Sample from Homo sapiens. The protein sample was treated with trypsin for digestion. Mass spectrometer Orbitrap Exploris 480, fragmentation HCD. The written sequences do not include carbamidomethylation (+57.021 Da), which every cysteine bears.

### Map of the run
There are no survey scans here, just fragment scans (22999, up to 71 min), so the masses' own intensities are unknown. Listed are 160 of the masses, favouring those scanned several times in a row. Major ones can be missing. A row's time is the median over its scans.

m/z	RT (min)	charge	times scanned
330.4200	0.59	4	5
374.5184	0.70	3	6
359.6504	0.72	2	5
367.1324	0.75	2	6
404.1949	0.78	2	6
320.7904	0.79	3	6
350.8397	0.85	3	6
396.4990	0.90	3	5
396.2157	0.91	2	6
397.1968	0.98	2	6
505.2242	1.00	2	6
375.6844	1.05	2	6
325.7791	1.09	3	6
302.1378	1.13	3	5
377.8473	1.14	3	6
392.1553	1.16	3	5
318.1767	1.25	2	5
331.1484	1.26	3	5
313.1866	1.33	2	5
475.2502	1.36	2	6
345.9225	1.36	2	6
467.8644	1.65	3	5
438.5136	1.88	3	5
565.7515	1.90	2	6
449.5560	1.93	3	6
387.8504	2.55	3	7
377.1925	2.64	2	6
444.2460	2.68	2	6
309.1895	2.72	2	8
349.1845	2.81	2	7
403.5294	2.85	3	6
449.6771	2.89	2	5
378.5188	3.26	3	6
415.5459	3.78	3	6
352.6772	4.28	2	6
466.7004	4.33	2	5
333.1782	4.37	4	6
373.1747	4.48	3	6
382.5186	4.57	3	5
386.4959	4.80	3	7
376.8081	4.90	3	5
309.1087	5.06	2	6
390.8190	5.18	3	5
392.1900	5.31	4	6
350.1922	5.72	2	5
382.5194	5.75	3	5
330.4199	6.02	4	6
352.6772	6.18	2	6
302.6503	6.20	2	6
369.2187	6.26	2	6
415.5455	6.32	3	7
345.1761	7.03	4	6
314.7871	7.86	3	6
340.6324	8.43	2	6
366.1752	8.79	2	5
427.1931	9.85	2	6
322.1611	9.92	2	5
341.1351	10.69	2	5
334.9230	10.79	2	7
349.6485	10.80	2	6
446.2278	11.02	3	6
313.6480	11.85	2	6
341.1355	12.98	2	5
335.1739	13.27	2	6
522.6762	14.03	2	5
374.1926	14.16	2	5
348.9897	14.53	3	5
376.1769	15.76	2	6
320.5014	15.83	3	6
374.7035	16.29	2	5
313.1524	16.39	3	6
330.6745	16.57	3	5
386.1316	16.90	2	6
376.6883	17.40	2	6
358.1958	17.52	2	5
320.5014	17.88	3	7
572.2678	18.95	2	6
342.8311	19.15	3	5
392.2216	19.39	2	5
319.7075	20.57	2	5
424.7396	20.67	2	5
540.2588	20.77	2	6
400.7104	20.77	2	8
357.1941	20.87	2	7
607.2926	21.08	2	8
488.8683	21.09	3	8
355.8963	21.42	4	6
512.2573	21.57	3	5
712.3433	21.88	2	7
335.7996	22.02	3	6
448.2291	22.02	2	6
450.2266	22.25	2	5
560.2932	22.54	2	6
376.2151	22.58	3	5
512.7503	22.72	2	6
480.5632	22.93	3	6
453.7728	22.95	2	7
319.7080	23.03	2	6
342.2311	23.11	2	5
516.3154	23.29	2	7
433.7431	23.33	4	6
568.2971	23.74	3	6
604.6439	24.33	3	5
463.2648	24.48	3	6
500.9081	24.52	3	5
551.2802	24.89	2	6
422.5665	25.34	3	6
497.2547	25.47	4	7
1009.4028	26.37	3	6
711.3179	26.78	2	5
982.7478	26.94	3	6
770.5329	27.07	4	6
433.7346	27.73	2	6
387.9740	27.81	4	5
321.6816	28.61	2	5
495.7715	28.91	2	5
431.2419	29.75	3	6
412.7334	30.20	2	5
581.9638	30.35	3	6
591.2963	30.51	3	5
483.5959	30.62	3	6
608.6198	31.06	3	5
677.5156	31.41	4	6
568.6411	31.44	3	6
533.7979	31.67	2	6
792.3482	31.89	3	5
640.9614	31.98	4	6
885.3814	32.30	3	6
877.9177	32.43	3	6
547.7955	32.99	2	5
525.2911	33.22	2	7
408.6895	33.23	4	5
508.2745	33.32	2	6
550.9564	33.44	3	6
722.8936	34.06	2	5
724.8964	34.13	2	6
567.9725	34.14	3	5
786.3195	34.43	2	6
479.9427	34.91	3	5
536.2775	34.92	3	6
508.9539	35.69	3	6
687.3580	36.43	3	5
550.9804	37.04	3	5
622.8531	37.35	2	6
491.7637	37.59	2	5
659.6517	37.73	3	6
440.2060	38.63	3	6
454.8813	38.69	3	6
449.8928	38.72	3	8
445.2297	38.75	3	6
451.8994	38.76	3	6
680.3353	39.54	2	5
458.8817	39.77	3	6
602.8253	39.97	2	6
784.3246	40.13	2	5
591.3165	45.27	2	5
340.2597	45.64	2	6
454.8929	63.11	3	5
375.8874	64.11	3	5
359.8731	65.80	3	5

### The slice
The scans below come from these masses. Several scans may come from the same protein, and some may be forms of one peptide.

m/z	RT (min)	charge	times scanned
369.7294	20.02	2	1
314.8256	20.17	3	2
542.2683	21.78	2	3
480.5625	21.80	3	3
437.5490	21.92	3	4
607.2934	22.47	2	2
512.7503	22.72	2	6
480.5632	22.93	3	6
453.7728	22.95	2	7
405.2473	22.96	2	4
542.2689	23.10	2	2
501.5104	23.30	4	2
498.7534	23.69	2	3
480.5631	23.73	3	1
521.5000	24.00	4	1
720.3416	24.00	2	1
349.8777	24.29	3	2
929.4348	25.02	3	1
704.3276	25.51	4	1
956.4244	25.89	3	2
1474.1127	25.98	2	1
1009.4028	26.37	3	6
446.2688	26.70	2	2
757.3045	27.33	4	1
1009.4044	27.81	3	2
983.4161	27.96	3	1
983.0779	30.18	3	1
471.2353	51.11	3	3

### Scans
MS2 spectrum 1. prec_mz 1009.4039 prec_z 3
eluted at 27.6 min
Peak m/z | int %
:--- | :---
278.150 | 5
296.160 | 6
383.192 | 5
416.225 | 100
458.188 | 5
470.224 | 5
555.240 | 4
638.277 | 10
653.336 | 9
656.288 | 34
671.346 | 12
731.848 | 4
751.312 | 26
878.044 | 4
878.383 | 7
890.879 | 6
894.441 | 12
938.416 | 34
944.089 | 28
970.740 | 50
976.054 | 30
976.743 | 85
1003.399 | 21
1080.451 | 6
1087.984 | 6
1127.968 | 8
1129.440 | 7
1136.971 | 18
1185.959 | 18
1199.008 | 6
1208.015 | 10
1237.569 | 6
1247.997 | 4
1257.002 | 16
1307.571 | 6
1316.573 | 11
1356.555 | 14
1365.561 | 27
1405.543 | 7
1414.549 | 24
Interpretation: TPPSSGEPPKSGDRS[Phospho]GYSS[Phospho]PGSPGT[Phospho]PGSR (prob. 0.40); or TPPSSGEPPKSGDRS[Phospho]GYSS[Phospho]PGS[Phospho]PGTPGSR (prob. 0.15); or TPPSSGEPPKSGDRS[Phospho]GYS[Phospho]SPGSPGT[Phospho]PGSR (prob. 0.15); or TPPSSGEPPKSGDRS[Phospho]GYS[Phospho]SPGS[Phospho]PGTPGSR (prob. 0.05)
The peaks do not settle the modification site.
Marked peaks, taking the likeliest candidate: 416.23 (y(4)), 976.74 (prec-H3PO4 3+), 656.29 (b(7)), 1365.56 (y(27)-H3PO4 2+), 751.31 (y(7)), 1414.55 (y(27) 2+), 1003.40 (prec-H2O 3+), 1136.97 (y(22)-H3PO4 2+), 1185.96 (y(22) 2+), 1257.00 (b(25)-H3PO4 2+), 894.44 (y(10)-H3PO4), 638.28 (b(7)-H2O), 653.34 (y(7)-H3PO4), 1129.44 (b(22)-H2O 2+), 1405.54 (y(27)-H2O 2+), 1237.57 (b(13)), 296.16 (b(3)), 890.88 (b(17) 2+), 470.22 (b(5)), 278.15 (b(3)-H2O), 383.19 (b(4)), 458.19 (internal PSSGE), 731.85 (b(15)-H3PO4 2+), 555.24 (internal PPSSGE)

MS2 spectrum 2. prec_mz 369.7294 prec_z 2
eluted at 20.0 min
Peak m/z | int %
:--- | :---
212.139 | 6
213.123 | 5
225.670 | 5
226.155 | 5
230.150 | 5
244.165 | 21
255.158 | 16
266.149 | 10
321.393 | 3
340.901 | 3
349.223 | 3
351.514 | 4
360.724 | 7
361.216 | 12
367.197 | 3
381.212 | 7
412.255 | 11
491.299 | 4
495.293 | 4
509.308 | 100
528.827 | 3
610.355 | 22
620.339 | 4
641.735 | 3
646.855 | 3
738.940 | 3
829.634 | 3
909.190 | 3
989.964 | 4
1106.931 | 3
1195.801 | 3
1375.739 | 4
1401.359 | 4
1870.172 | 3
Interpretation: KTPPAPK (prob. 0.98)
Marked peaks: 509.31 (y(5)), 610.36 (y(6)), 244.17 (y(2)), 255.16 (y(5) 2+), 361.22 (prec-NH3 2+), 412.26 (y(4)), 266.15 (internal PPA), 360.72 (prec-H2O 2+), 212.14 (b(2)-H2O), 230.15 (b(2)), 226.16 (y(2)-H2O), 213.12 (b(2)-NH3), 495.29 (b(5)), 367.20 (internal TPPA)

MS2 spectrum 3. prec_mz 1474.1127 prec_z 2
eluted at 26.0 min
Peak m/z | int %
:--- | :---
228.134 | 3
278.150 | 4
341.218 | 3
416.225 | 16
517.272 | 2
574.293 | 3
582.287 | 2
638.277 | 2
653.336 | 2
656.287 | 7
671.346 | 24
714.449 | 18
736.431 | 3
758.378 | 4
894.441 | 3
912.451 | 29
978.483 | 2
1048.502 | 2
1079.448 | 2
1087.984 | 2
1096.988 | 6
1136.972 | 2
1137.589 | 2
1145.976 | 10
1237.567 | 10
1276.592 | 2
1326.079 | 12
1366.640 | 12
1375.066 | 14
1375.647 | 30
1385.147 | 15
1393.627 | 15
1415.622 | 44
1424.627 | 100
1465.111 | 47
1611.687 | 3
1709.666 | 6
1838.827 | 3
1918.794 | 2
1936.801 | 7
Interpretation: TPPSSGEPPKSGDRS[Phospho]GYSS[Phospho]PGSPGTPGSR selected as M+1 (prob. 0.40); or TPPSSGEPPKSGDRSGYS[Phospho]S[Phospho]PGSPGTPGSR selected as M+1 (prob. 0.35); or TPPSSGEPPKSGDRSGY[Phospho]SS[Phospho]PGSPGTPGSR selected as M+1 (prob. 0.15)
The peaks do not settle the modification site.
Marked peaks, taking the likeliest candidate: 1424.63 (prec-H3PO4 2+), 1465.11 (prec-NH3 2+), 1375.65 (b(14)-H2O), 912.45 (y(10)), 671.35 (y(7)), 416.23 (y(4)), 1237.57 (b(13)), 1145.98 (y(22) 2+), 1936.80 (b(19)-H3PO4), 656.29 (b(7)), 1096.99 (y(22)-H3PO4 2+), 1709.67 (y(16)), 278.15 (b(3)-H2O), 758.38 (y(8)), 894.44 (y(10)-H2O), 574.29 (y(6)), 1611.69 (y(16)-H3PO4), 978.48 (b(10)), 1048.50 (b(11)-NH3), 638.28 (b(7)-H2O), 517.27 (y(5)), 1136.97 (y(22)-H2O 2+), 653.34 (y(7)-H2O), 1079.45 (y(11)), 582.29 (internal PPKSGD)

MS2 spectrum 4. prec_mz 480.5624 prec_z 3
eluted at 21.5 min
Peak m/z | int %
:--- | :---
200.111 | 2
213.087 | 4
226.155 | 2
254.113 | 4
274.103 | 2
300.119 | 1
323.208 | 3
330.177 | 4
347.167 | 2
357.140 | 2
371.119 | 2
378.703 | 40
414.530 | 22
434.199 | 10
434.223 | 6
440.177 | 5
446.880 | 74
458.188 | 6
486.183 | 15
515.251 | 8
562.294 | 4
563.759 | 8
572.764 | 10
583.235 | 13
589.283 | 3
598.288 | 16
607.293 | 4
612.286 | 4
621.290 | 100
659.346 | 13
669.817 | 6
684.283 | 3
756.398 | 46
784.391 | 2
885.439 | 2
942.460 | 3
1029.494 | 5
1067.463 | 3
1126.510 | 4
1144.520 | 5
Interpretation: TPPS[Formyl]SGEPPKSGDR (prob. 0.90)
Marked peaks: 621.29 (y(12) 2+), 446.88 (y(13) 3+), 756.40 (y(7)), 378.70 (y(7) 2+), 414.53 (y(12) 3+), 486.18 (internal PS[Formyl]SGE), 583.24 (internal PPS[Formyl]SGE), 659.35 (y(6)), 572.76 (y(11) 2+), 434.20 (y(4)), 515.25 (y(10) 2+), 563.76 (y(11)-H2O 2+), 669.82 (y(13) 2+), 434.22 (y(8)-H2O 2+), 1029.49 (y(10)), 1144.52 (y(11)), 562.29 (y(5)), 612.29 (y(12)-H2O 2+), 1126.51 (y(11)-H2O), 330.18 (y(6) 2+), 213.09 (internal PS[Formyl]), 942.46 (y(9)), 684.28 (b(7)), 323.21 (internal PPK), 347.17 (y(3)), 226.16 (internal PK), 357.14 (internal PS[Formyl]SG), 274.10 (internal SGE), 885.44 (y(8)), 300.12 (internal PS[Formyl]S)

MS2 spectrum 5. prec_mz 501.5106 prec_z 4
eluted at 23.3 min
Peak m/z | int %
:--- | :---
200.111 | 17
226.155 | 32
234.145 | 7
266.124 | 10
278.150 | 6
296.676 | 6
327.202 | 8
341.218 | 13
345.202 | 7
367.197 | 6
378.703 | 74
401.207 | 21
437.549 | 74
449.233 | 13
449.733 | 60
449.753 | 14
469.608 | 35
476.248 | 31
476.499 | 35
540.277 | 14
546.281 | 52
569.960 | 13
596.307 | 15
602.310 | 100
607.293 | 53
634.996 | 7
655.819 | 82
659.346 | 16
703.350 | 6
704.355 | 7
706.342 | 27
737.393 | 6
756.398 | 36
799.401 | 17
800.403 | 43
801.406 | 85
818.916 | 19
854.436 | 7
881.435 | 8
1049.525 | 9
Relative to scan 4, this peptide measures about 563.35 Da heavier. The peaks in common include that scan's y(6), y(7) and y(7) 2+. Moved by the same mass, divided by the ion's charge: scan 4's y(11) 2+ to 854.44 (y(17) 2+ here), y(12) 3+ to 602.31 (y(18) 3+ here).
Interpretation: TPPAPKTPPSSGEPPKSGDR (prob. 0.90)
Marked peaks: 602.31 (y(18) 3+), 655.82 (y(13) 2+), 378.70 (y(7) 2+), 437.55 (y(13) 3+), 607.29 (y(12) 2+), 546.28 (y(16) 3+), 756.40 (y(7)), 476.50 (y(19) 4+ isotope), 226.16 (internal PK), 476.25 (y(19) 4+), 706.34 (y(14) 2+), 818.92 (y(16) 2+), 659.35 (y(6)), 569.96 (y(17) 3+), 327.20 (internal PKT), 854.44 (y(17) 2+), 296.68 (b(6) 2+), 367.20 (b(4)), 278.15 (b(3)-H2O)

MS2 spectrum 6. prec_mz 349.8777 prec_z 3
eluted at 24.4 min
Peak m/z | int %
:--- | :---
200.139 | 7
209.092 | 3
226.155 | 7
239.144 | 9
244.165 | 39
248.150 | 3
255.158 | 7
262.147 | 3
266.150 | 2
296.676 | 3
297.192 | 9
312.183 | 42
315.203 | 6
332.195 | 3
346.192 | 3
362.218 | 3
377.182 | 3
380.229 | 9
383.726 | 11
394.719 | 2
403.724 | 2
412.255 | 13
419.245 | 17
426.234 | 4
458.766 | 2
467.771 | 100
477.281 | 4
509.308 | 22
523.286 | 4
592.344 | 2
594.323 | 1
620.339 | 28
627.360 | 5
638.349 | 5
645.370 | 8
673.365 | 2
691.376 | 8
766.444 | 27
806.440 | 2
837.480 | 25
Compared with scan 2, the neutral mass is about 309.17 Da heavier. The peaks in common include scan 2's y(2), y(4), y(5) and y(5) 2+.
Interpretation: IPAKT[Formyl]PPAPK (prob. 0.90)
Marked peaks: 467.77 (y(9) 2+), 312.18 (y(9) 3+), 244.17 (y(2)), 620.34 (y(6)-H2O), 766.44 (y(7)), 837.48 (y(8)), 509.31 (y(5)), 419.25 (y(8) 2+), 412.26 (y(4)), 383.73 (y(7) 2+), 297.19 (y(3)-H2O), 226.16 (y(2)-H2O), 200.14 (internal AK), 255.16 (y(5) 2+), 315.20 (y(3)), 638.35 (y(6)), 426.23 (internal PAKT[Formyl]), 523.29 (internal PAKT[Formyl]P), 266.15 (internal PPA), 458.77 (y(9)-H2O 2+)

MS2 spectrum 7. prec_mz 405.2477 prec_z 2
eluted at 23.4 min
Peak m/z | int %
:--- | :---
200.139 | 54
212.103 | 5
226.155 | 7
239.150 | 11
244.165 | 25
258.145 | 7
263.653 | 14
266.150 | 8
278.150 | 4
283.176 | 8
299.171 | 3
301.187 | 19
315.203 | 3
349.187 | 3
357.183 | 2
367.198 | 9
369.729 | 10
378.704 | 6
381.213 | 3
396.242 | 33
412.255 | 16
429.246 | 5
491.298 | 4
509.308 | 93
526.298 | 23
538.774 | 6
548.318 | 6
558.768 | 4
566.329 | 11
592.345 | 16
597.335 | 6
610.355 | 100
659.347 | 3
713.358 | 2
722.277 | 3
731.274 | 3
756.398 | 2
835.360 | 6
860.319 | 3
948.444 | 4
Compared with scan 2, this peptide measures about 71.04 Da heavier. The peaks in common include that scan's y(2), y(4), y(5) and y(6). Moved by the same mass: that scan's b(2) to 301.19 (b(3) here), b(5) to 566.33 (b(6) here).
Interpretation: AKTPPAPK (prob. 0.99)
Marked peaks: 610.36 (y(6)), 509.31 (y(5)), 200.14 (b(2)), 396.24 (prec-H2O 2+), 244.17 (y(2)), 301.19 (b(3)), 412.26 (y(4)), 592.35 (y(6)-H2O), 566.33 (b(6)), 369.73 (y(7) 2+), 367.20 (internal TPPA), 283.18 (b(3)-H2O), 266.15 (internal PPA), 226.16 (y(2)-H2O), 548.32 (b(6)-H2O), 381.21 (b(4)-NH3), 315.20 (y(3))

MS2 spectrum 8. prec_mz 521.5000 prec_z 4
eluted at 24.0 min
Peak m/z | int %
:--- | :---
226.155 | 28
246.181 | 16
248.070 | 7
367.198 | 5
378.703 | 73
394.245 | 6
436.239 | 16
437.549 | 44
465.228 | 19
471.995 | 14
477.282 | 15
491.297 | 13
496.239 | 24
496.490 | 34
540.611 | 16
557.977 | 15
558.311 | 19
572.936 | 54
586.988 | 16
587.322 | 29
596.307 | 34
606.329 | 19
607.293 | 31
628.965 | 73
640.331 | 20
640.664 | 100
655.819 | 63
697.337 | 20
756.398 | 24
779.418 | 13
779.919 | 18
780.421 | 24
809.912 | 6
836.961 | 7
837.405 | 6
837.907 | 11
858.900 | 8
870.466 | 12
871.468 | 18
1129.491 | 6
Against scan 5, this peptide measures about 79.96 Da heavier. Shared peaks include that scan's b(4), y(7), y(7) 2+, y(12) 2+, y(13) 2+ and y(13) 3+. Shifted by that mass, divided by the ion's charge: scan 5's y(16) 2+ to 858.90, y(16) 3+ to 572.94, y(18) 3+ to 628.97, y(19) 4+ to 496.24.
Interpretation: TPPAPKT[Phospho]PPSSGEPPKSGDR (prob. 0.90)
Marked peaks: 628.97 (y(18) 3+), 378.70 (y(7) 2+), 655.82 (y(13) 2+), 572.94 (y(16) 3+), 437.55 (y(13) 3+), 496.49 (y(19) 4+ isotope), 607.29 (y(12) 2+), 226.16 (internal PK), 496.24 (y(19) 4+), 756.40 (y(7)), 697.34 (y(14)-H3PO4 2+), 491.30 (internal PPAPK), 858.90 (y(16) 2+), 394.25 (internal PAPK), 809.91 (y(16)-H3PO4 2+), 367.20 (b(4))

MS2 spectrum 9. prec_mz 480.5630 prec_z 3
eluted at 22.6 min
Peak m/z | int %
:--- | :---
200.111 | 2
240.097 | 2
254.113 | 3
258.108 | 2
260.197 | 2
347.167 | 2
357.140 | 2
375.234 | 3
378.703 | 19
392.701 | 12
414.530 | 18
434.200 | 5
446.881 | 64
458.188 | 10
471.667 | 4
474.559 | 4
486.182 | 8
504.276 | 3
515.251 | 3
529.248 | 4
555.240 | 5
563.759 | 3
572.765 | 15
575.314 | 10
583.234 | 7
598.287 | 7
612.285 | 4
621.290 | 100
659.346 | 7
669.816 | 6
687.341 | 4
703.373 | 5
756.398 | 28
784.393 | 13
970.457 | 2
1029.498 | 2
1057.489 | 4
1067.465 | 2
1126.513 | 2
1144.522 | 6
The same precursor as scan 4. A modification may sit on another residue here, which would move the fragments between the two sites. Shared peaks include that scan's y(7), y(7) 2+, y(11), y(11) 2+, y(12) 2+, y(12) 3+, y(13) 2+ and y(13) 3+.
Interpretation: TPPSS[Formyl]GEPPKSGDR (prob. 0.60); or TPPS[Formyl]SGEPPKSGDR (prob. 0.15)
The peaks do not settle the modification site.
Marked peaks, taking the likeliest candidate: 621.29 (y(12) 2+), 446.88 (y(13) 3+), 756.40 (y(7)), 378.70 (y(7) 2+), 414.53 (y(12) 3+), 572.77 (y(11) 2+), 486.18 (internal PSS[Formyl]GE), 659.35 (y(6)), 583.23 (internal PPSS[Formyl]GE), 669.82 (y(13) 2+), 1144.52 (y(11)), 555.24 (b(6)), 434.20 (y(4)), 529.25 (y(10) 2+), 1057.49 (y(10)), 474.56 (prec-H2O 3+), 612.29 (y(12)-H2O 2+), 563.76 (y(11)-H2O 2+), 1126.51 (y(11)-H2O), 357.14 (internal PSS[Formyl]G), 347.17 (y(3))

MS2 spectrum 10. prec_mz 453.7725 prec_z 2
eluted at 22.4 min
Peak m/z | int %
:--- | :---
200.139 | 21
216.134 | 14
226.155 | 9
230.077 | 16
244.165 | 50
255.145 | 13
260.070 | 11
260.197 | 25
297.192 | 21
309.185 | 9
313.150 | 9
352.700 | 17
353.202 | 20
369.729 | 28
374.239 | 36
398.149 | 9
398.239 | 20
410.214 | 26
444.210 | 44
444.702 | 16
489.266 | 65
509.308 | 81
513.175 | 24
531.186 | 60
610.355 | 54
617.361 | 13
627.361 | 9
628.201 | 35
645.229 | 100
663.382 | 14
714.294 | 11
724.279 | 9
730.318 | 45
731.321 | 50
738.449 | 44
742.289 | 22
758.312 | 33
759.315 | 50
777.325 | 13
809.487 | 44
Compared with scan 7, this peptide measures about 97.05 Da heavier. Recurring here: scan 7's y(2), y(5), y(6) and y(7) 2+. Shifted by that mass: that scan's b(2) to 297.19 (b(3) here), b(3) to 398.24 (b(4) here), b(6) to 663.38 (b(7) here).
Interpretation: PAKTPPAPK (prob. 0.99)
Marked peaks: 509.31 (y(5)), 610.36 (y(6)), 244.17 (y(2)), 738.45 (y(7)), 809.49 (y(8)), 369.73 (y(7) 2+), 297.19 (b(3)), 398.24 (b(4)), 663.38 (b(7)), 226.16 (y(2)-H2O)

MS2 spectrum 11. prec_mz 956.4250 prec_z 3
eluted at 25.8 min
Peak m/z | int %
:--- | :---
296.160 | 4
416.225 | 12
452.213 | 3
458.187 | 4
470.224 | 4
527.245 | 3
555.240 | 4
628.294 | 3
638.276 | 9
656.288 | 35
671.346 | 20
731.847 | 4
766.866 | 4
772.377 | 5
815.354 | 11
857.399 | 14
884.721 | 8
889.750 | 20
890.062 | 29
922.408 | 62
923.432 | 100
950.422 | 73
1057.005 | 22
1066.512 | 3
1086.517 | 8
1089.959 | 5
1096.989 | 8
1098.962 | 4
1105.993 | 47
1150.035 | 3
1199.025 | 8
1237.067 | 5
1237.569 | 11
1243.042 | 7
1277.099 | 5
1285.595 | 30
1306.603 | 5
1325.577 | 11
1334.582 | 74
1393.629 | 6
Interpretation: TPPSSGEPPKSGDRS[Phospho]GYSSPGSPGTPGSR selected as M+1 (prob. 0.80)
Marked peaks: 923.43 (prec-H3PO4 3+), 1334.58 (y(27) 2+), 950.42 (prec-NH3 3+), 922.41 (y(28) 3+), 1105.99 (y(22) 2+), 656.29 (b(7)), 1285.60 (y(27)-H3PO4 2+), 890.06 (y(27) 3+), 1057.01 (y(22)-H3PO4 2+), 671.35 (y(7)), 416.23 (y(4)), 1237.57 (b(13)), 815.35 (y(16) 2+), 1325.58 (y(27)-H2O 2+), 638.28 (b(7)-H2O), 1199.03 (y(24) 2+), 1096.99 (y(22)-H2O 2+), 1086.52 (y(12)), 1306.60 (y(14)), 1089.96 (b(22)-NH3 2+), 1237.07 (y(26)-H3PO4 2+), 555.24 (internal PPSSGE), 296.16 (b(3)), 458.19 (internal PSSGE), 470.22 (b(5)), 731.85 (b(15)-H3PO4 2+), 527.25 (b(6)), 452.21 (b(5)-H2O), 1150.04 (y(24)-H3PO4 2+), 628.29 (a(7))

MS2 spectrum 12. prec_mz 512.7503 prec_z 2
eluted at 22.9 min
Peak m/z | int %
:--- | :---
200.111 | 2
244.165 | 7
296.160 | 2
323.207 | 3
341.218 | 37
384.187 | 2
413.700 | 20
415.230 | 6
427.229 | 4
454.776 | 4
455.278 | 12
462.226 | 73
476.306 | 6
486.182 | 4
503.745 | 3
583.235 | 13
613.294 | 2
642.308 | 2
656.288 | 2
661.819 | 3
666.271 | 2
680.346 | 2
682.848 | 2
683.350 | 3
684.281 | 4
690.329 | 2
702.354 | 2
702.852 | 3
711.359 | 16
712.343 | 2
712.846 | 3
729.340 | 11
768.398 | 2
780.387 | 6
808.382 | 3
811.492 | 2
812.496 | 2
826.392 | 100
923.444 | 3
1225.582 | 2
Against scan 4, the neutral mass is about 415.18 Da lighter. The peaks in common include that scan's b(7). Moved by the same mass, divided by the ion's charge: that scan's y(6) to 244.17 (y(2) here), y(7) to 341.22 (y(3) here), y(11) to 729.34 (y(7) here), y(12) 2+ to 413.70 (y(8) 2+ here), y(13) 2+ to 462.23 (y(9) 2+ here).
Interpretation: TPPSS[Formyl]GEPPK (prob. 0.85)
Marked peaks: 826.39 (y(8)), 462.23 (y(9) 2+), 341.22 (y(3)), 413.70 (y(8) 2+), 583.24 (internal PPSS[Formyl]GE), 729.34 (y(7)), 244.17 (y(2)), 486.18 (internal PSS[Formyl]GE), 684.28 (b(7)), 503.75 (prec-H2O 2+), 923.44 (y(9)), 808.38 (y(8)-H2O), 323.21 (y(3)-H2O), 656.29 (a(7)), 642.31 (y(6)), 666.27 (b(7)-H2O), 296.16 (b(3))

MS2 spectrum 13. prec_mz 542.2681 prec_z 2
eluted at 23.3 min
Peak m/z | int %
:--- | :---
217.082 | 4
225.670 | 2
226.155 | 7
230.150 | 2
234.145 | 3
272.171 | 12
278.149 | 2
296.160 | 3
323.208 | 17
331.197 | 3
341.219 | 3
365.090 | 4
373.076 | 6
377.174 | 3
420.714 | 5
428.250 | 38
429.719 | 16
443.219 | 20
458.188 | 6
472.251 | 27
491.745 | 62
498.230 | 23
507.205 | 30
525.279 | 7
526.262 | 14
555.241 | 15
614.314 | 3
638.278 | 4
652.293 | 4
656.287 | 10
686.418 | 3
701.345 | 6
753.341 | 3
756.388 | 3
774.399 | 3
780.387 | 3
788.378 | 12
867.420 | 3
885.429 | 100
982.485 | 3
Compared with scan 12, this peptide measures about 59.04 Da heavier. Shared peaks include that scan's b(3). Moved by the same mass, divided by the ion's charge: that scan's y(6) to 701.35 (y(7) here), y(7) to 788.38 (y(8) here), y(8) to 885.43 (y(9) here), y(8) 2+ to 443.22 (y(9) 2+ here), y(9) to 982.49 (y(10) here).
Interpretation: TPPSSGEPPKS (prob. 0.99)
Marked peaks: 885.43 (y(9)), 491.75 (y(10) 2+), 428.25 (y(4)), 443.22 (y(9) 2+), 323.21 (internal PPK), 555.24 (internal PPSSGE), 788.38 (y(8)), 656.29 (b(7)), 226.16 (internal PK), 701.35 (y(7)), 458.19 (internal PSSGE), 638.28 (b(7)-H2O), 867.42 (y(9)-H2O), 331.20 (y(3)), 296.16 (b(3)), 982.49 (y(10)), 753.34 (b(8)), 614.31 (y(6)), 234.15 (y(2)), 278.15 (b(3)-H2O)

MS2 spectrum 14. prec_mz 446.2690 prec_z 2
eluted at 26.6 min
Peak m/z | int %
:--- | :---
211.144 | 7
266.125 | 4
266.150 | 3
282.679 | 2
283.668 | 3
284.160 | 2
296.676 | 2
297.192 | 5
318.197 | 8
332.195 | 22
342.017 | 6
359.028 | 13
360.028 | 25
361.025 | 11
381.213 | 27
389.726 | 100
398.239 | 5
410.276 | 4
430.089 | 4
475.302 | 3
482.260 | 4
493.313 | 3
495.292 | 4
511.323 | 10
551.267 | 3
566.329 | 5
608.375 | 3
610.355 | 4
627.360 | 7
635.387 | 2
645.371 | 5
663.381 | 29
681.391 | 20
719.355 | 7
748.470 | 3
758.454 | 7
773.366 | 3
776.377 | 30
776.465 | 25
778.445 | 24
Against scan 6, the neutral mass is about 156.09 Da lighter. Shifted by that mass, divided by the ion's charge: that scan's y(6) to 482.26 (y(5) here), y(7) to 610.36 (y(6) here), y(8) to 681.39 (y(7) here), y(9) 2+ to 389.73 (y(8) 2+ here).
Interpretation: IPAKTPPAP (prob. 0.99)
Marked peaks: 389.73 (y(8) 2+), 663.38 (y(7)-H2O), 381.21 (y(4)), 776.47 (b(8)), 778.45 (y(8)), 332.20 (y(7)-H2O 2+), 681.39 (y(7)), 511.32 (b(5)), 211.14 (b(2)), 758.45 (b(8)-H2O), 398.24 (internal PAKT), 297.19 (internal PAK), 610.36 (y(6)), 495.29 (internal PAKTP), 482.26 (y(5)), 410.28 (b(4)), 608.38 (b(6)), 748.47 (a(8)), 266.15 (y(3)-H2O), 493.31 (b(5)-H2O), 296.68 (y(6)-H2O 2+), 284.16 (y(3))

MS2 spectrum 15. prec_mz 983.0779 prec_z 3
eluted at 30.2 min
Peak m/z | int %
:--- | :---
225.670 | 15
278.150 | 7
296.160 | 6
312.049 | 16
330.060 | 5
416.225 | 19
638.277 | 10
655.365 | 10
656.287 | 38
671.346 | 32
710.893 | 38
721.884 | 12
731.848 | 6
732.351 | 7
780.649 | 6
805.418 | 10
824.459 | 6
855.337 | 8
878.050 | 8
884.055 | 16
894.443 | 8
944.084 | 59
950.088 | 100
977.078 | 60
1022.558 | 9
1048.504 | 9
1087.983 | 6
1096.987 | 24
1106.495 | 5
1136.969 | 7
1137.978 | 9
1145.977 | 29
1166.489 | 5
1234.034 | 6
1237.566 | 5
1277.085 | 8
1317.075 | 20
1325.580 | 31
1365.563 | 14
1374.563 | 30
Interpretation: TPPSSGEPPKSGDRS[Phospho]GYSSPGS[Phospho]PGTPGSR selected as M+1 (prob. 0.25); or TPPSSGEPPKSGDRSGYSS[Phospho]PGS[Phospho]PGTPGSR selected as M+1 (prob. 0.20); or TPPSSGEPPKSGDRS[Phospho]GYSS[Phospho]PGSPGTPGSR selected as M+1 (prob. 0.10); or TPPSSGEPPKSGDRSGY[Phospho]SSPGS[Phospho]PGTPGSR selected as M+1 (prob. 0.10)
The peaks do not settle the modification site.
Marked peaks, taking the likeliest candidate: 950.09 (prec-H3PO4 3+), 977.08 (prec-NH3 3+), 656.29 (b(7)), 671.35 (y(7)), 1325.58 (y(27)-H3PO4 2+), 1374.56 (y(27) 2+), 1145.98 (y(22) 2+), 1096.99 (y(22)-H3PO4 2+), 416.23 (y(4)), 1365.56 (y(27)-H2O 2+), 638.28 (b(7)-H2O), 1137.98 (b(23)-H3PO4 2+), 894.44 (y(10)-H3PO4), 855.34 (y(16) 2+), 732.35 (b(15)-H3PO4 2+ isotope), 278.15 (b(3)-H2O), 1136.97 (y(22)-H2O 2+), 296.16 (b(3)), 731.85 (b(15)-H3PO4 2+), 1166.49 (y(12)), 1237.57 (b(13))

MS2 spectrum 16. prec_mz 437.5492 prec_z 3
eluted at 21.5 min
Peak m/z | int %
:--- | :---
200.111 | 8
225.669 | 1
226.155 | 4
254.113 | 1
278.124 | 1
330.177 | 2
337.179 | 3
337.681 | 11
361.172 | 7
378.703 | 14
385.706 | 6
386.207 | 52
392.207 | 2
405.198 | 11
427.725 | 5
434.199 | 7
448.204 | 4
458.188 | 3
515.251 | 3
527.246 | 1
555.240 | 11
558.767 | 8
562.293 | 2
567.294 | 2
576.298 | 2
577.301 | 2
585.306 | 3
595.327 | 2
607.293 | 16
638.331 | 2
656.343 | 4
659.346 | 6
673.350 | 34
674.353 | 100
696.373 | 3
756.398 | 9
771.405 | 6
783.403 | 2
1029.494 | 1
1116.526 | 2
Against scan 5, this peptide measures about 692.39 Da lighter. The peaks in common include that scan's y(6), y(7), y(7) 2+ and y(12) 2+.
Interpretation: PPSSGEPPKSGDR (prob. 0.99)
Marked peaks: 607.29 (y(12) 2+), 378.70 (y(7) 2+), 555.24 (b(6)), 405.20 (y(12) 3+), 756.40 (y(7)), 558.77 (y(11) 2+), 434.20 (y(4)), 659.35 (y(6)), 458.19 (internal PSSGE), 515.25 (y(10) 2+), 330.18 (y(6) 2+), 562.29 (y(5)), 1116.53 (y(11)), 527.25 (a(6)), 1029.49 (y(10))

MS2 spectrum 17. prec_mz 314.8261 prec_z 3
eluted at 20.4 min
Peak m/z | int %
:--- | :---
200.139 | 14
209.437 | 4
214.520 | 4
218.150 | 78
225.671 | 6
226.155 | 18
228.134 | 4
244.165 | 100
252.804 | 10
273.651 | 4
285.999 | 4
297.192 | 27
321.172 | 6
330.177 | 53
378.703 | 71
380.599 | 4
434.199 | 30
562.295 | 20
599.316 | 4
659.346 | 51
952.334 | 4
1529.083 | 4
Compared with scan 16, this peptide measures about 368.17 Da lighter. Recurring here: scan 16's y(4), y(5), y(6), y(6) 2+ and y(7) 2+.
Interpretation: GEPPKSGDR (prob. 0.99)
Marked peaks: 378.70 (y(7) 2+), 330.18 (y(6) 2+), 659.35 (y(6)), 434.20 (y(4)), 562.30 (y(5)), 226.16 (internal PK), 252.80 (y(7) 3+), 321.17 (y(6)-H2O 2+)

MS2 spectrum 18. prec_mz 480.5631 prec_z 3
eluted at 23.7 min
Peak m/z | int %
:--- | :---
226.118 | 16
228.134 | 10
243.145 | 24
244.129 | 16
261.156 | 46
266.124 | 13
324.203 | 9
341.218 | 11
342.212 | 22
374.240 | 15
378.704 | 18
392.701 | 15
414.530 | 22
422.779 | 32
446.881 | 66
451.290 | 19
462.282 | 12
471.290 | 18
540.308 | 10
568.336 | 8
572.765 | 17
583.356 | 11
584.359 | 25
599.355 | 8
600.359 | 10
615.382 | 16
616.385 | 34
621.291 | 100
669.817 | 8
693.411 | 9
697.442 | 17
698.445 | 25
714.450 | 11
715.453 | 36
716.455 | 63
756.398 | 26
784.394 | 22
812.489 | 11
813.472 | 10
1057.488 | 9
Interpretation: TPPSSGEPPKS[Formyl]GDR (prob. 0.20); or TPPSS[Formyl]GEPPKSGDR (prob. 0.15)
The peaks do not settle the modification site.
Marked peaks, taking the likeliest candidate: 621.29 (y(12) 2+), 446.88 (y(13) 3+), 784.39 (y(7)), 414.53 (y(12) 3+), 572.77 (y(11) 2+), 392.70 (y(7) 2+), 1057.49 (y(10)), 669.82 (y(13) 2+)

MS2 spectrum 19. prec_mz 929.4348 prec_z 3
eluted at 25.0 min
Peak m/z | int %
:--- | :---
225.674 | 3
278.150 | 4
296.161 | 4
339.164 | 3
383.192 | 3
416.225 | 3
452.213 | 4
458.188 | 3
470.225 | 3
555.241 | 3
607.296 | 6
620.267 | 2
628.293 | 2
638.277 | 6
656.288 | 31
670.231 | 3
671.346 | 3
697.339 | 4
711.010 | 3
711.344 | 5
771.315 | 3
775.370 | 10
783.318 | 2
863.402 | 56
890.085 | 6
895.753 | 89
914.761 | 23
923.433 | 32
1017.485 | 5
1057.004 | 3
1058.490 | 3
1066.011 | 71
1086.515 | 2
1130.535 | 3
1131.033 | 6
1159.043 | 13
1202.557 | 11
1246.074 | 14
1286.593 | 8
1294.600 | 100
Relative to scan 13, this peptide measures about 1702.76 Da heavier. The peaks in common include scan 13's b(3) and b(7). Moved by the same mass, divided by the ion's charge: that scan's y(9) 2+ to 1294.60 (y(27) 2+ here).
Interpretation: TPPSSGEPPKSGDRSGYSSPGSPGTPGSR (prob. 0.90)
Marked peaks: 1294.60 (y(27) 2+), 895.75 (y(28) 3+), 1066.01 (y(22) 2+), 863.40 (y(27) 3+), 923.43 (prec-H2O 3+), 656.29 (b(7)), 1246.07 (y(26) 2+), 1159.04 (y(24) 2+), 1202.56 (y(25) 2+), 775.37 (y(16) 2+), 638.28 (b(7)-H2O), 1131.03 (y(23) 2+ isotope), 1017.49 (y(21) 2+), 697.34 (b(14) 2+), 296.16 (b(3)), 278.15 (b(3)-H2O), 452.21 (b(5)-H2O), 671.35 (y(7)), 339.16 (internal PGSP), 383.19 (b(4)), 555.24 (internal PPSSGE), 470.23 (b(5)), 1130.54 (y(23) 2+), 458.19 (internal PSSGE), 1057.00 (y(22)-H2O 2+), 1058.49 (b(22) 2+), 416.23 (y(4)), 628.29 (a(7)), 1086.52 (y(12))

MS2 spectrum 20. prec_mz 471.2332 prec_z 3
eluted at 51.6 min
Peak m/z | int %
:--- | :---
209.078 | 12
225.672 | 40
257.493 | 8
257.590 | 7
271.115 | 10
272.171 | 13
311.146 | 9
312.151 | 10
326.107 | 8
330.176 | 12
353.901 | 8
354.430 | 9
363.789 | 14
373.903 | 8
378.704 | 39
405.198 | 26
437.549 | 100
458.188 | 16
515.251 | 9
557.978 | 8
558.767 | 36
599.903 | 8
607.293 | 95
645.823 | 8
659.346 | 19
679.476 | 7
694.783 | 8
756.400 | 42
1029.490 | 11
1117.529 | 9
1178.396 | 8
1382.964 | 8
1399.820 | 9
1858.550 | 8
Against scan 4, this peptide measures about 27.99 Da lighter. Recurring here: scan 4's y(6), y(6) 2+, y(7), y(7) 2+, y(10) and y(10) 2+. Moved by the same mass, divided by the ion's charge: that scan's y(11) 2+ to 558.77, y(12) 2+ to 607.29, y(12) 3+ to 405.20, y(13) 3+ to 437.55.
Interpretation: TPPSSGEPPKSGDR (prob. 0.90)
Marked peaks: 437.55 (y(13) 3+), 607.29 (y(12) 2+), 756.40 (y(7)), 378.70 (y(7) 2+), 558.77 (y(11) 2+), 405.20 (y(12) 3+), 659.35 (y(6)), 458.19 (internal PSSGE), 330.18 (y(6) 2+), 1029.49 (y(10)), 515.25 (y(10) 2+)

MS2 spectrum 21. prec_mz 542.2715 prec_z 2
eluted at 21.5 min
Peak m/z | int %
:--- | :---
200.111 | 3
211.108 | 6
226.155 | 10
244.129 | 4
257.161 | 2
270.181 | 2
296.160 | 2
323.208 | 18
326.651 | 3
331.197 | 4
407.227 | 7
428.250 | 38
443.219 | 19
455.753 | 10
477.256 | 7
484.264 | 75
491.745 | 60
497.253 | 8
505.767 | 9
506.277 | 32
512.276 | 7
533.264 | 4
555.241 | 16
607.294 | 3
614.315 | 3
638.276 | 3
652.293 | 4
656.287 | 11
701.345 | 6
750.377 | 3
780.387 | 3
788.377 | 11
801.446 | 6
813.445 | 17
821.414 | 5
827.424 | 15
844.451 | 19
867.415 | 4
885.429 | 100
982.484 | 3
Same precursor as scan 13, but 2 min earlier. Shared peaks include that scan's y(4), y(6), y(7), y(8), y(9), y(9) 2+, y(10) and y(10) 2+.
Interpretation: TPPSSGEPPKS (prob. 0.99)
Marked peaks: 885.43 (y(9)), 491.75 (y(10) 2+), 428.25 (y(4)), 443.22 (y(9) 2+), 323.21 (internal PPK), 555.24 (internal PPSSGE), 788.38 (y(8)), 656.29 (b(7)), 226.16 (internal PK), 701.35 (y(7)), 533.26 (prec-H2O 2+), 867.42 (y(9)-H2O), 331.20 (y(3)), 638.28 (b(7)-H2O), 614.32 (y(6)), 982.48 (y(10)), 296.16 (b(3))

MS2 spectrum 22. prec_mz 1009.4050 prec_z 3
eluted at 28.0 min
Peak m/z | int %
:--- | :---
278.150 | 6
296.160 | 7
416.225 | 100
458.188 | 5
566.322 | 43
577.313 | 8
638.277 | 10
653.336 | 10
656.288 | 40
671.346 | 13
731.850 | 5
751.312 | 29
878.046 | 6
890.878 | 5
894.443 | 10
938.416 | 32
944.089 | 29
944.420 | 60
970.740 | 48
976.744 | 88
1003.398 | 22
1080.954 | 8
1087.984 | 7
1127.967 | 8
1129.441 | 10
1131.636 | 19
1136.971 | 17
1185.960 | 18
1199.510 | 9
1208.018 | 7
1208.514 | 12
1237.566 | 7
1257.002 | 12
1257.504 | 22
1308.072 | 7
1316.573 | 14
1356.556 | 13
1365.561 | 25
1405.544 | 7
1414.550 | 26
Interpretation: TPPSSGEPPKSGDRS[Phospho]GYSS[Phospho]PGSPGT[Phospho]PGSR (prob. 0.30); or TPPSSGEPPKSGDRS[Phospho]GYS[Phospho]SPGS[Phospho]PGTPGSR (prob. 0.15); or TPPSSGEPPKSGDRS[Phospho]GYS[Phospho]SPGSPGT[Phospho]PGSR (prob. 0.15); or TPPSSGEPPKSGDRSGYS[Phospho]S[Phospho]PGSPGT[Phospho]PGSR (prob. 0.05)
The peaks do not settle the modification site.
Marked peaks, taking the likeliest candidate: 416.23 (y(4)), 976.74 (prec-H3PO4 3+), 656.29 (b(7)), 751.31 (y(7)), 1414.55 (y(27) 2+), 1365.56 (y(27)-H3PO4 2+), 1257.50 (b(25)-H3PO4 2+ isotope), 1003.40 (prec-H2O 3+), 1185.96 (y(22) 2+), 1136.97 (y(22)-H3PO4 2+), 1257.00 (b(25)-H3PO4 2+), 894.44 (y(10)-H3PO4), 1129.44 (b(22)-H2O 2+), 653.34 (y(7)-H3PO4), 638.28 (b(7)-H2O), 1405.54 (y(27)-H2O 2+), 1237.57 (b(13)), 296.16 (b(3)), 278.15 (b(3)-H2O), 890.88 (b(17) 2+), 731.85 (b(15)-H3PO4 2+), 458.19 (internal PSSGE)

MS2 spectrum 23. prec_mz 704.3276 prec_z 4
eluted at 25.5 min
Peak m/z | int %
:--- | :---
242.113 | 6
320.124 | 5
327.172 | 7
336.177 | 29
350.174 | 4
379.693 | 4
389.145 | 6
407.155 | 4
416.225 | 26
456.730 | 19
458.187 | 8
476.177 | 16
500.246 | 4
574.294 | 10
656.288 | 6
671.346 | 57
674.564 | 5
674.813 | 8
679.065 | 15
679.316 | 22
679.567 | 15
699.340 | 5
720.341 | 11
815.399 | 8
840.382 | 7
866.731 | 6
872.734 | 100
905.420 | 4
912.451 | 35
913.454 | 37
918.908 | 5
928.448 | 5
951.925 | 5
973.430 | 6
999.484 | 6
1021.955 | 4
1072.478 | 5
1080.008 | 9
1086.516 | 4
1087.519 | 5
Interpretation: TPPSSGEPPKSGDRS[Formyl]GYSSPGSPGTPGSR (prob. 0.15); or TPPSSGEPPKS[Formyl]GDRSGYSSPGSPGTPGSR (prob. 0.15); or TPPSSGEPPKSGDRSGYS[Formyl]SPGSPGTPGSR (prob. 0.05)
The peaks do not settle the modification site.
Marked peaks, taking the likeliest candidate: 872.73 (y(27) 3+), 671.35 (y(7)), 913.45 (y(10) isotope), 912.45 (y(10)), 336.18 (y(7) 2+), 416.23 (y(4)), 679.32 (y(28) 4+ isotope), 456.73 (y(10) 2+), 679.57 (y(28) 4+ 2nd isotope), 679.07 (y(28) 4+), 720.34 (y(22) 3+), 574.29 (y(6)), 1080.01 (y(22) 2+), 815.40 (y(9)), 458.19 (internal PSSGE), 840.38 (y(26) 3+), 327.17 (y(7)-H2O 2+), 656.29 (b(7)), 242.11 (internal SPG), 999.48 (y(11)), 1072.48 (b(22) 2+), 951.93 (b(19) 2+), 1087.52 (y(12) isotope), 918.91 (y(19) 2+), 500.25 (y(11) 2+), 1086.52 (y(12)), 379.69 (y(8) 2+)

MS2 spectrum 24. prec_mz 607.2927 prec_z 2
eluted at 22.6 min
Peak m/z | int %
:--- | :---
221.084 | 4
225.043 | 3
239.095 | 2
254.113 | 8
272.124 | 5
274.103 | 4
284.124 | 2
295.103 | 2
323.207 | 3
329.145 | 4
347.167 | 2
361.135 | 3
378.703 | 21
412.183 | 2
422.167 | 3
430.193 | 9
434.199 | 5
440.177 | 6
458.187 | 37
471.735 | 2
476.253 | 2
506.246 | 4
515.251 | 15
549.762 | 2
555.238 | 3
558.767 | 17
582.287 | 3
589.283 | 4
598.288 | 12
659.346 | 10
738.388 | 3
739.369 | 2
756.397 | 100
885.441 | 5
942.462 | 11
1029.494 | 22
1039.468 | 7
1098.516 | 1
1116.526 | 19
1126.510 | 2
Against scan 16, the neutral mass is about 97.05 Da lighter. Recurring here: that scan's y(4), y(6), y(7), y(7) 2+, y(10), y(10) 2+, y(11) and y(11) 2+. Shifted by that mass: scan 16's b(6) to 458.19 (b(5) here).
Interpretation: PSSGEPPKSGDR (prob. 0.99)
Marked peaks: 756.40 (y(7)), 458.19 (b(5)), 1029.49 (y(10)), 378.70 (y(7) 2+), 1116.53 (y(11)), 558.77 (y(11) 2+), 515.25 (y(10) 2+), 598.29 (prec-H2O 2+), 942.46 (y(9)), 659.35 (y(6)), 430.19 (a(5)), 254.11 (b(3)-H2O), 1039.47 (b(11)), 440.18 (b(5)-H2O), 434.20 (y(4)), 272.12 (b(3)), 885.44 (y(8)), 274.10 (internal SGE), 329.15 (b(4)), 506.25 (y(10)-H2O 2+), 323.21 (internal PPK), 555.24 (b(6)), 361.14 (internal SSGE), 738.39 (y(7)-H2O), 582.29 (internal PPKSGD), 549.76 (y(11)-H2O 2+), 284.12 (internal GEP), 739.37 (y(7)-NH3), 347.17 (y(3)), 471.74 (y(9) 2+), 1098.52 (y(11)-H2O)

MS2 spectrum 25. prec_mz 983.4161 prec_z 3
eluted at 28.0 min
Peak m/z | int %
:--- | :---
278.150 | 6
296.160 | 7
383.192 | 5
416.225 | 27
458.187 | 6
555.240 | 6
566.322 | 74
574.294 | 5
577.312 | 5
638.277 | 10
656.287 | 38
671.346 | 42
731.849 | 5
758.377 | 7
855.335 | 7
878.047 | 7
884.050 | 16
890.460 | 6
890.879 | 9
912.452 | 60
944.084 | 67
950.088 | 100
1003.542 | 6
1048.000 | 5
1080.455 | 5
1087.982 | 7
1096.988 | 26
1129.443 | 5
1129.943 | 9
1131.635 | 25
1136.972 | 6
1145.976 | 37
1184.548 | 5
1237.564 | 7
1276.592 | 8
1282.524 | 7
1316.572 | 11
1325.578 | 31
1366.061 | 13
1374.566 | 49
Interpretation: TPPSSGEPPKSGDRS[Phospho]GYSS[Phospho]PGSPGTPGSR selected as M+2 (prob. 0.40); or TPPSSGEPPKSGDRSGY[Phospho]SS[Phospho]PGSPGTPGSR selected as M+2 (prob. 0.25); or TPPSSGEPPKSGDRSGYS[Phospho]S[Phospho]PGSPGTPGSR selected as M+2 (prob. 0.10); or TPPSSGEPPKSGDRS[Phospho]GYS[Phospho]SPGSPGTPGSR selected as M+2 (prob. 0.05)
The peaks do not settle the modification site.
Marked peaks, taking the likeliest candidate: 950.09 (prec-H3PO4 3+), 912.45 (y(10)), 1374.57 (y(27) 2+), 671.35 (y(7)), 656.29 (b(7)), 1145.98 (y(22) 2+), 1325.58 (y(27)-H3PO4 2+), 416.23 (y(4)), 1096.99 (y(22)-H3PO4 2+), 1366.06 (y(27)-NH3 2+), 638.28 (b(7)-H2O), 890.88 (b(17) 2+), 1129.94 (b(22)-NH3 2+), 855.34 (y(16) 2+), 758.38 (y(8)), 1237.56 (b(13)), 1282.52 (y(25) 2+), 296.16 (b(3)), 278.15 (b(3)-H2O), 458.19 (internal PSSGE), 555.24 (internal PPSSGE), 1136.97 (y(22)-H2O 2+), 731.85 (b(15)-H3PO4 2+), 1129.44 (b(22)-H2O 2+), 383.19 (b(4)), 574.29 (y(6))

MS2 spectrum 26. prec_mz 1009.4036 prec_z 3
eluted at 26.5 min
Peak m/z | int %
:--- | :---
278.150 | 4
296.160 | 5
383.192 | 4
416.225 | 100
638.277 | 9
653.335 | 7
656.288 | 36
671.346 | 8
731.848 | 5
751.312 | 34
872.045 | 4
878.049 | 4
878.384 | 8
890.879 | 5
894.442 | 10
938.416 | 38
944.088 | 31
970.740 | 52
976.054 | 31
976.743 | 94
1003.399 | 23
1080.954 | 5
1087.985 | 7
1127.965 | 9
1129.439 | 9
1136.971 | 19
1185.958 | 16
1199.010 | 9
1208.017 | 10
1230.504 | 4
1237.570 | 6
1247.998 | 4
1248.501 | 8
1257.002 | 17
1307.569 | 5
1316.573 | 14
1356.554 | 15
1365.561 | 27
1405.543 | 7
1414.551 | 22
Interpretation: TPPSSGEPPKSGDRS[Phospho]GYSS[Phospho]PGSPGT[Phospho]PGSR (prob. 0.40); or TPPSSGEPPKSGDRS[Phospho]GYS[Phospho]SPGSPGT[Phospho]PGSR (prob. 0.20); or TPPSSGEPPKSGDRSGYS[Phospho]S[Phospho]PGSPGT[Phospho]PGSR (prob. 0.10); or TPPSSGEPPKSGDRSGY[Phospho]S[Phospho]SPGSPGT[Phospho]PGSR (prob. 0.05)
The peaks do not settle the modification site.
Marked peaks, taking the likeliest candidate: 416.23 (y(4)), 976.74 (prec-H3PO4 3+), 656.29 (b(7)), 751.31 (y(7)), 1365.56 (y(27)-H3PO4 2+), 1003.40 (prec-H2O 3+), 1414.55 (y(27) 2+), 1136.97 (y(22)-H3PO4 2+), 1257.00 (b(25)-H3PO4 2+), 1185.96 (y(22) 2+), 894.44 (y(10)-H3PO4), 1129.44 (b(22)-H2O 2+), 638.28 (b(7)-H2O), 653.34 (y(7)-H3PO4), 1405.54 (y(27)-H2O 2+), 1237.57 (b(13)), 296.16 (b(3)), 890.88 (b(17) 2+), 731.85 (b(15)-H3PO4 2+), 383.19 (b(4)), 278.15 (b(3)-H2O)

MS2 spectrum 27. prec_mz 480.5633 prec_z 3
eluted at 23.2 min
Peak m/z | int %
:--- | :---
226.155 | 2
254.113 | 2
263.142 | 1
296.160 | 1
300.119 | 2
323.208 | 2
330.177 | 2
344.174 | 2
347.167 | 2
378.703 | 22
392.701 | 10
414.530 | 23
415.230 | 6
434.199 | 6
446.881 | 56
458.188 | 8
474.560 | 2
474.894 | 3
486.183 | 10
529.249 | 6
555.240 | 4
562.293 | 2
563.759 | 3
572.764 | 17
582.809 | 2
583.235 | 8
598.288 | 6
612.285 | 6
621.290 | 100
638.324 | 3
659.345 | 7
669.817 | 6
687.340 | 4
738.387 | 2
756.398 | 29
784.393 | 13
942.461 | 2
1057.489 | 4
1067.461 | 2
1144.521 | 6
The same precursor as scan 4, but 2 min later. A modification may sit on another residue here, which would move the fragments between the two sites. Shared peaks include that scan's y(7) 2+, y(9), y(11), y(11) 2+, y(12) 2+, y(12) 3+, y(13) 2+ and y(13) 3+.
Interpretation: TPPSS[Formyl]GEPPKSGDR (prob. 0.90)
Marked peaks: 621.29 (y(12) 2+), 446.88 (y(13) 3+), 756.40 (y(7)), 414.53 (y(12) 3+), 378.70 (y(7) 2+), 572.76 (y(11) 2+), 486.18 (internal PSS[Formyl]GE), 583.24 (internal PPSS[Formyl]GE), 659.35 (y(6)), 1144.52 (y(11)), 669.82 (y(13) 2+), 434.20 (y(4)), 612.29 (y(12)-H2O 2+), 529.25 (y(10) 2+), 1057.49 (y(10)), 555.24 (b(6)), 563.76 (y(11)-H2O 2+), 474.89 (prec-H2O 3+ isotope), 562.29 (y(5)), 474.56 (prec-H2O 3+), 330.18 (y(6) 2+), 738.39 (y(7)-H2O), 942.46 (y(9)), 347.17 (y(3)), 323.21 (internal PPK), 300.12 (internal PSS[Formyl]), 226.16 (internal PK), 296.16 (b(3))

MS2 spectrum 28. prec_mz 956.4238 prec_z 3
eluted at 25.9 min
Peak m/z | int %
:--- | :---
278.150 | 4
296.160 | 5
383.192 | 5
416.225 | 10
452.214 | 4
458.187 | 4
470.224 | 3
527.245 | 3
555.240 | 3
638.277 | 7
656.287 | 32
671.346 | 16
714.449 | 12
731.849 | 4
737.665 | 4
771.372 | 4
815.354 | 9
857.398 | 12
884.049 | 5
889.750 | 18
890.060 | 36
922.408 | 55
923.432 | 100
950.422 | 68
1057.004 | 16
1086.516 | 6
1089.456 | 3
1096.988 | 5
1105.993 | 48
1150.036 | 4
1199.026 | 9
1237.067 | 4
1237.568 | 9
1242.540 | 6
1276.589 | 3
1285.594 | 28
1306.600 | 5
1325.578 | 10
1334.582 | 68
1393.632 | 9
Interpretation: TPPSSGEPPKSGDRS[Phospho]GYSSPGSPGTPGSR selected as M+1 (prob. 0.80)
Marked peaks: 923.43 (prec-H3PO4 3+), 950.42 (prec-NH3 3+), 1334.58 (y(27) 2+), 922.41 (y(28) 3+), 1105.99 (y(22) 2+), 890.06 (y(27) 3+), 656.29 (b(7)), 1285.59 (y(27)-H3PO4 2+), 671.35 (y(7)), 1057.00 (y(22)-H3PO4 2+), 416.23 (y(4)), 1325.58 (y(27)-H2O 2+), 1237.57 (b(13)), 815.35 (y(16) 2+), 1199.03 (y(24) 2+), 638.28 (b(7)-H2O), 1086.52 (y(12)), 1242.54 (y(25) 2+), 1096.99 (y(22)-H2O 2+), 383.19 (b(4)), 296.16 (b(3)), 1306.60 (y(14)), 731.85 (b(15)-H3PO4 2+), 278.15 (b(3)-H2O), 458.19 (internal PSSGE), 1150.04 (y(24)-H3PO4 2+), 1237.07 (y(26)-H3PO4 2+), 452.21 (b(5)-H2O), 555.24 (internal PPSSGE), 470.22 (b(5)), 1089.46 (b(22)-H2O 2+), 527.25 (b(6))

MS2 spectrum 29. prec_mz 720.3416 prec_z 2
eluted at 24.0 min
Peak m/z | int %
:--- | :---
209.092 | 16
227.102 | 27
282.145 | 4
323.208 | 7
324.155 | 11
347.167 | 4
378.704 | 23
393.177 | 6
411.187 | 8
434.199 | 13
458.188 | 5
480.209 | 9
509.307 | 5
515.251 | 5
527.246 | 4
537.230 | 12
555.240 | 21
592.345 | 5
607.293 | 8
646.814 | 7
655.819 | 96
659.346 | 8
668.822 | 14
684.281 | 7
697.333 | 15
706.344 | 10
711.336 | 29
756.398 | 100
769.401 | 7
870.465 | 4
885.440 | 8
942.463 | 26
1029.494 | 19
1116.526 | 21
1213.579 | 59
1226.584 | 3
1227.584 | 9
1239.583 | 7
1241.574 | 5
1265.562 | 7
Interpretation: [Formyl]-TPPSSGEPPKSGDR (prob. 0.50); or T[Formyl]PPSSGEPPKSGDR (prob. 0.40)
The peaks do not settle the modification site.
Marked peaks, taking the likeliest candidate: 756.40 (y(7)), 655.82 (y(13) 2+), 1213.58 (y(12)), 711.34 (prec-H2O 2+), 227.10 (b(2)), 942.46 (y(9)), 378.70 (y(7) 2+), 1116.53 (y(11)), 555.24 (b(6)), 1029.49 (y(10)), 209.09 (b(2)-H2O), 434.20 (y(4)), 537.23 (b(6)-H2O), 324.16 (b(3)), 480.21 (b(5)-H2O), 607.29 (y(12) 2+), 411.19 (b(4)), 659.35 (y(6)), 885.44 (y(8)), 323.21 (internal PPK), 646.81 (y(13)-H2O 2+), 684.28 (b(7)), 1265.56 (b(13)), 393.18 (b(4)-H2O), 458.19 (internal PSSGE), 515.25 (y(10) 2+), 347.17 (y(3)), 527.25 (a(6)), 282.15 (internal PPS)

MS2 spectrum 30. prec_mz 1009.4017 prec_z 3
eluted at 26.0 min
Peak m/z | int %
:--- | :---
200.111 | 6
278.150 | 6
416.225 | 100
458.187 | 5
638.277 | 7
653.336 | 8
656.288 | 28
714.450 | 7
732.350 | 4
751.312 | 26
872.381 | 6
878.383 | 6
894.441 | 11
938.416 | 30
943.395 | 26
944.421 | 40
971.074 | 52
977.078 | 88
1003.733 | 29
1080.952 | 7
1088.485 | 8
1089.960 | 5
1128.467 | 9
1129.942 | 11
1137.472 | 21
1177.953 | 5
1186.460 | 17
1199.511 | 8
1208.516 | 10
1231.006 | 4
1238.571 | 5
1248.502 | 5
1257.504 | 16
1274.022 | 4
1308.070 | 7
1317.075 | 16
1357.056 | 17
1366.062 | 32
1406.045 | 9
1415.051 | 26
Interpretation: TPPSSGEPPKSGDRSGYS[Phospho]S[Phospho]PGSPGT[Phospho]PGSR (prob. 0.30); or TPPSSGEPPKS[Phospho]GDRSGYSS[Phospho]PGSPGT[Phospho]PGSR (prob. 0.05)
The peaks do not settle the modification site.
Marked peaks, taking the likeliest candidate: 416.23 (y(4)), 1003.73 (prec-NH3 3+), 656.29 (b(7)), 751.31 (y(7)), 894.44 (y(10)-H3PO4), 1129.94 (b(22)-NH3 2+), 1406.05 (y(27)-NH3 2+), 653.34 (y(7)-H3PO4), 638.28 (b(7)-H2O), 278.15 (b(3)-H2O), 458.19 (internal PSSGE), 1177.95 (b(23)-H2O 2+), 732.35 (b(15)-NH3 2+)

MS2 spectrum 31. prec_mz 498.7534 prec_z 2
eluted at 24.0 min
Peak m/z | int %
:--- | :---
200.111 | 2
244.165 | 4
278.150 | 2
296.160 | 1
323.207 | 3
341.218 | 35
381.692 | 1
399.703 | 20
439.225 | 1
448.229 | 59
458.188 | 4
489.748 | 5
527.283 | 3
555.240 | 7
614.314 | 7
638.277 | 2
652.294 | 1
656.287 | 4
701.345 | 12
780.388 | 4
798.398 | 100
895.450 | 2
Relative to scan 12, this peptide measures about 27.99 Da lighter. The peaks in common include that scan's b(3), y(2) and y(3). Shifted by that mass, divided by the ion's charge: scan 12's b(7) to 656.29, y(6) to 614.31, y(7) to 701.35, y(8) to 798.40, y(8) 2+ to 399.70.
Interpretation: TPPSSGEPPK (prob. 0.99)
Marked peaks: 798.40 (y(8)), 448.23 (y(9) 2+), 341.22 (y(3)), 399.70 (y(8) 2+), 701.35 (y(7)), 555.24 (internal PPSSGE), 614.31 (y(6)), 489.75 (prec-H2O 2+), 656.29 (b(7)), 244.17 (y(2)), 780.39 (y(8)-H2O), 458.19 (internal PSSGE), 527.28 (y(5)), 323.21 (y(3)-H2O), 895.45 (y(9)), 278.15 (b(3)-H2O), 638.28 (b(7)-H2O), 439.23 (y(9)-H2O 2+), 296.16 (b(3))

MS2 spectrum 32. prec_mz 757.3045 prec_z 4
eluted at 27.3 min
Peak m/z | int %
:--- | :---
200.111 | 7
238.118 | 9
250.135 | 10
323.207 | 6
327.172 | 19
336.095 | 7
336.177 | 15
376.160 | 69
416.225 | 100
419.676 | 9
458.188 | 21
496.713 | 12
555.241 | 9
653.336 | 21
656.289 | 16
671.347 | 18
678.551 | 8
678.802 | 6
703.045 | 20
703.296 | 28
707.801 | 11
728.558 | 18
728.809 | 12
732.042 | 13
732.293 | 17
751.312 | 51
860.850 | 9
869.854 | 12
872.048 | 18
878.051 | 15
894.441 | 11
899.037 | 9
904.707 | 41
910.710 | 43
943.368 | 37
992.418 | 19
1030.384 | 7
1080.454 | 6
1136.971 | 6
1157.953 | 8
Interpretation: TPPSSGEPPKS[Phospho]GDRSGYSS[Phospho]PGSPGT[Phospho]PGSR (prob. 0.30); or TPPSSGEPPKSGDRSGYS[Phospho]S[Phospho]PGSPGT[Phospho]PGSR (prob. 0.30); or TPPSSGEPPKS[Phospho]GDRSGYS[Phospho]SPGSPGT[Phospho]PGSR (prob. 0.10); or TPPSSGEPPKSGDRS[Phospho]GYS[Phospho]SPGSPGT[Phospho]PGSR (prob. 0.05)
The peaks do not settle the modification site.
Marked peaks, taking the likeliest candidate: 416.23 (y(4)), 376.16 (y(7) 2+), 751.31 (y(7)), 943.37 (y(27) 3+), 458.19 (internal PSSGE), 653.34 (y(7)-H3PO4), 327.17 (y(7)-H3PO4 2+), 992.42 (y(10)), 732.29 (y(28) 4+ isotope), 656.29 (b(7)), 732.04 (y(28) 4+), 728.81 (b(14)-NH3 2+), 496.71 (y(10) 2+), 894.44 (y(10)-H3PO4), 250.14 (y(5)-H3PO4 2+), 555.24 (internal PPSSGE), 419.68 (y(8) 2+), 336.10 (internal PGT[Phospho]), 1136.97 (y(22)-H3PO4 2+), 323.21 (internal PPK)

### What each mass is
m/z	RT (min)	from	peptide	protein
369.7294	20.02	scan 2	KTPPAPK	MAPT
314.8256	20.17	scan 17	GEPPKSGDR	MAPT
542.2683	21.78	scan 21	TPPSSGEPPKS	MAPT
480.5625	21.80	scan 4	TPPS[Formyl]SGEPPKSGDR	MAPT
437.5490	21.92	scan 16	PPSSGEPPKSGDR	MAPT
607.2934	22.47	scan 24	PSSGEPPKSGDR	MAPT
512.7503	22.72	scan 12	TPPSS[Formyl]GEPPK	MAPT
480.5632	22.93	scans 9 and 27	TPPSS[Formyl]GEPPKSGDR	MAPT
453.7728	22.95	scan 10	PAKTPPAPK	MAPT
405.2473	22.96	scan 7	AKTPPAPK	MAPT
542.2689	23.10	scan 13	TPPSSGEPPKS	MAPT
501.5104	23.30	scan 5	TPPAPKTPPSSGEPPKSGDR	MAPT
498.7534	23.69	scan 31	TPPSSGEPPK	MAPT
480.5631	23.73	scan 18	TPPSSGEPPKS[Formyl]GDR (only a guess)	MAPT, if the peptide is right
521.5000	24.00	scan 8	TPPAPKT[Phospho]PPSSGEPPKSGDR	MAPT
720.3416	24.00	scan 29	[Formyl]-TPPSSGEPPKSGDR (site uncertain)	MAPT
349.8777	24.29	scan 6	IPAKT[Formyl]PPAPK	MAPT
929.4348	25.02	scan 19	TPPSSGEPPKSGDRSGYSSPGSPGTPGSR	MAPT
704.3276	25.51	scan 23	TPPSSGEPPKSGDRS[Formyl]GYSSPGSPGTPGSR (only a guess)	MAPT, if the peptide is right
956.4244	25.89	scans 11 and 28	TPPSSGEPPKSGDRS[Phospho]GYSSPGSPGTPGSR selected as M+1 (uncertain)	MAPT, if the peptide is right
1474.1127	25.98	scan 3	TPPSSGEPPKSGDRS[Phospho]GYSS[Phospho]PGSPGTPGSR selected as M+1 (site uncertain)	MAPT
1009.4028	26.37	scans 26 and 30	TPPSSGEPPKSGDRS[Phospho]GYSS[Phospho]PGSPGT[Phospho]PGSR (only a guess)	MAPT, if the peptide is right
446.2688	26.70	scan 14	IPAKTPPAP	MAPT
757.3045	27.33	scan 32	TPPSSGEPPKS[Phospho]GDRSGYSS[Phospho]PGSPGT[Phospho]PGSR (only a guess)	MAPT, if the peptide is right
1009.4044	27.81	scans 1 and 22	TPPSSGEPPKSGDRS[Phospho]GYSS[Phospho]PGSPGT[Phospho]PGSR (only a guess)	MAPT, if the peptide is right
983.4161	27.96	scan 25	TPPSSGEPPKSGDRS[Phospho]GYSS[Phospho]PGSPGTPGSR selected as M+2 (site uncertain)	MAPT
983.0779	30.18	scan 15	TPPSSGEPPKSGDRS[Phospho]GYSSPGS[Phospho]PGTPGSR selected as M+1 (only a guess)	MAPT, if the peptide is right
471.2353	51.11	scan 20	TPPSSGEPPKSGDR	MAPT

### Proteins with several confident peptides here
- Scans 2, 3, 4, 5, 6, 7, 8, 10, 12, 13, 14, 16, 17, 19, 20, 21, 24, 25, 27, 29 and 31: 13 peptides of Microtubule-associated protein tau (MAPT, P10636). These scans cover residues 488-526 of its 758 residues. Scans 1, 9, 11, 15, 18, 22, 23, 26, 28, 30 and 32 may belong here too.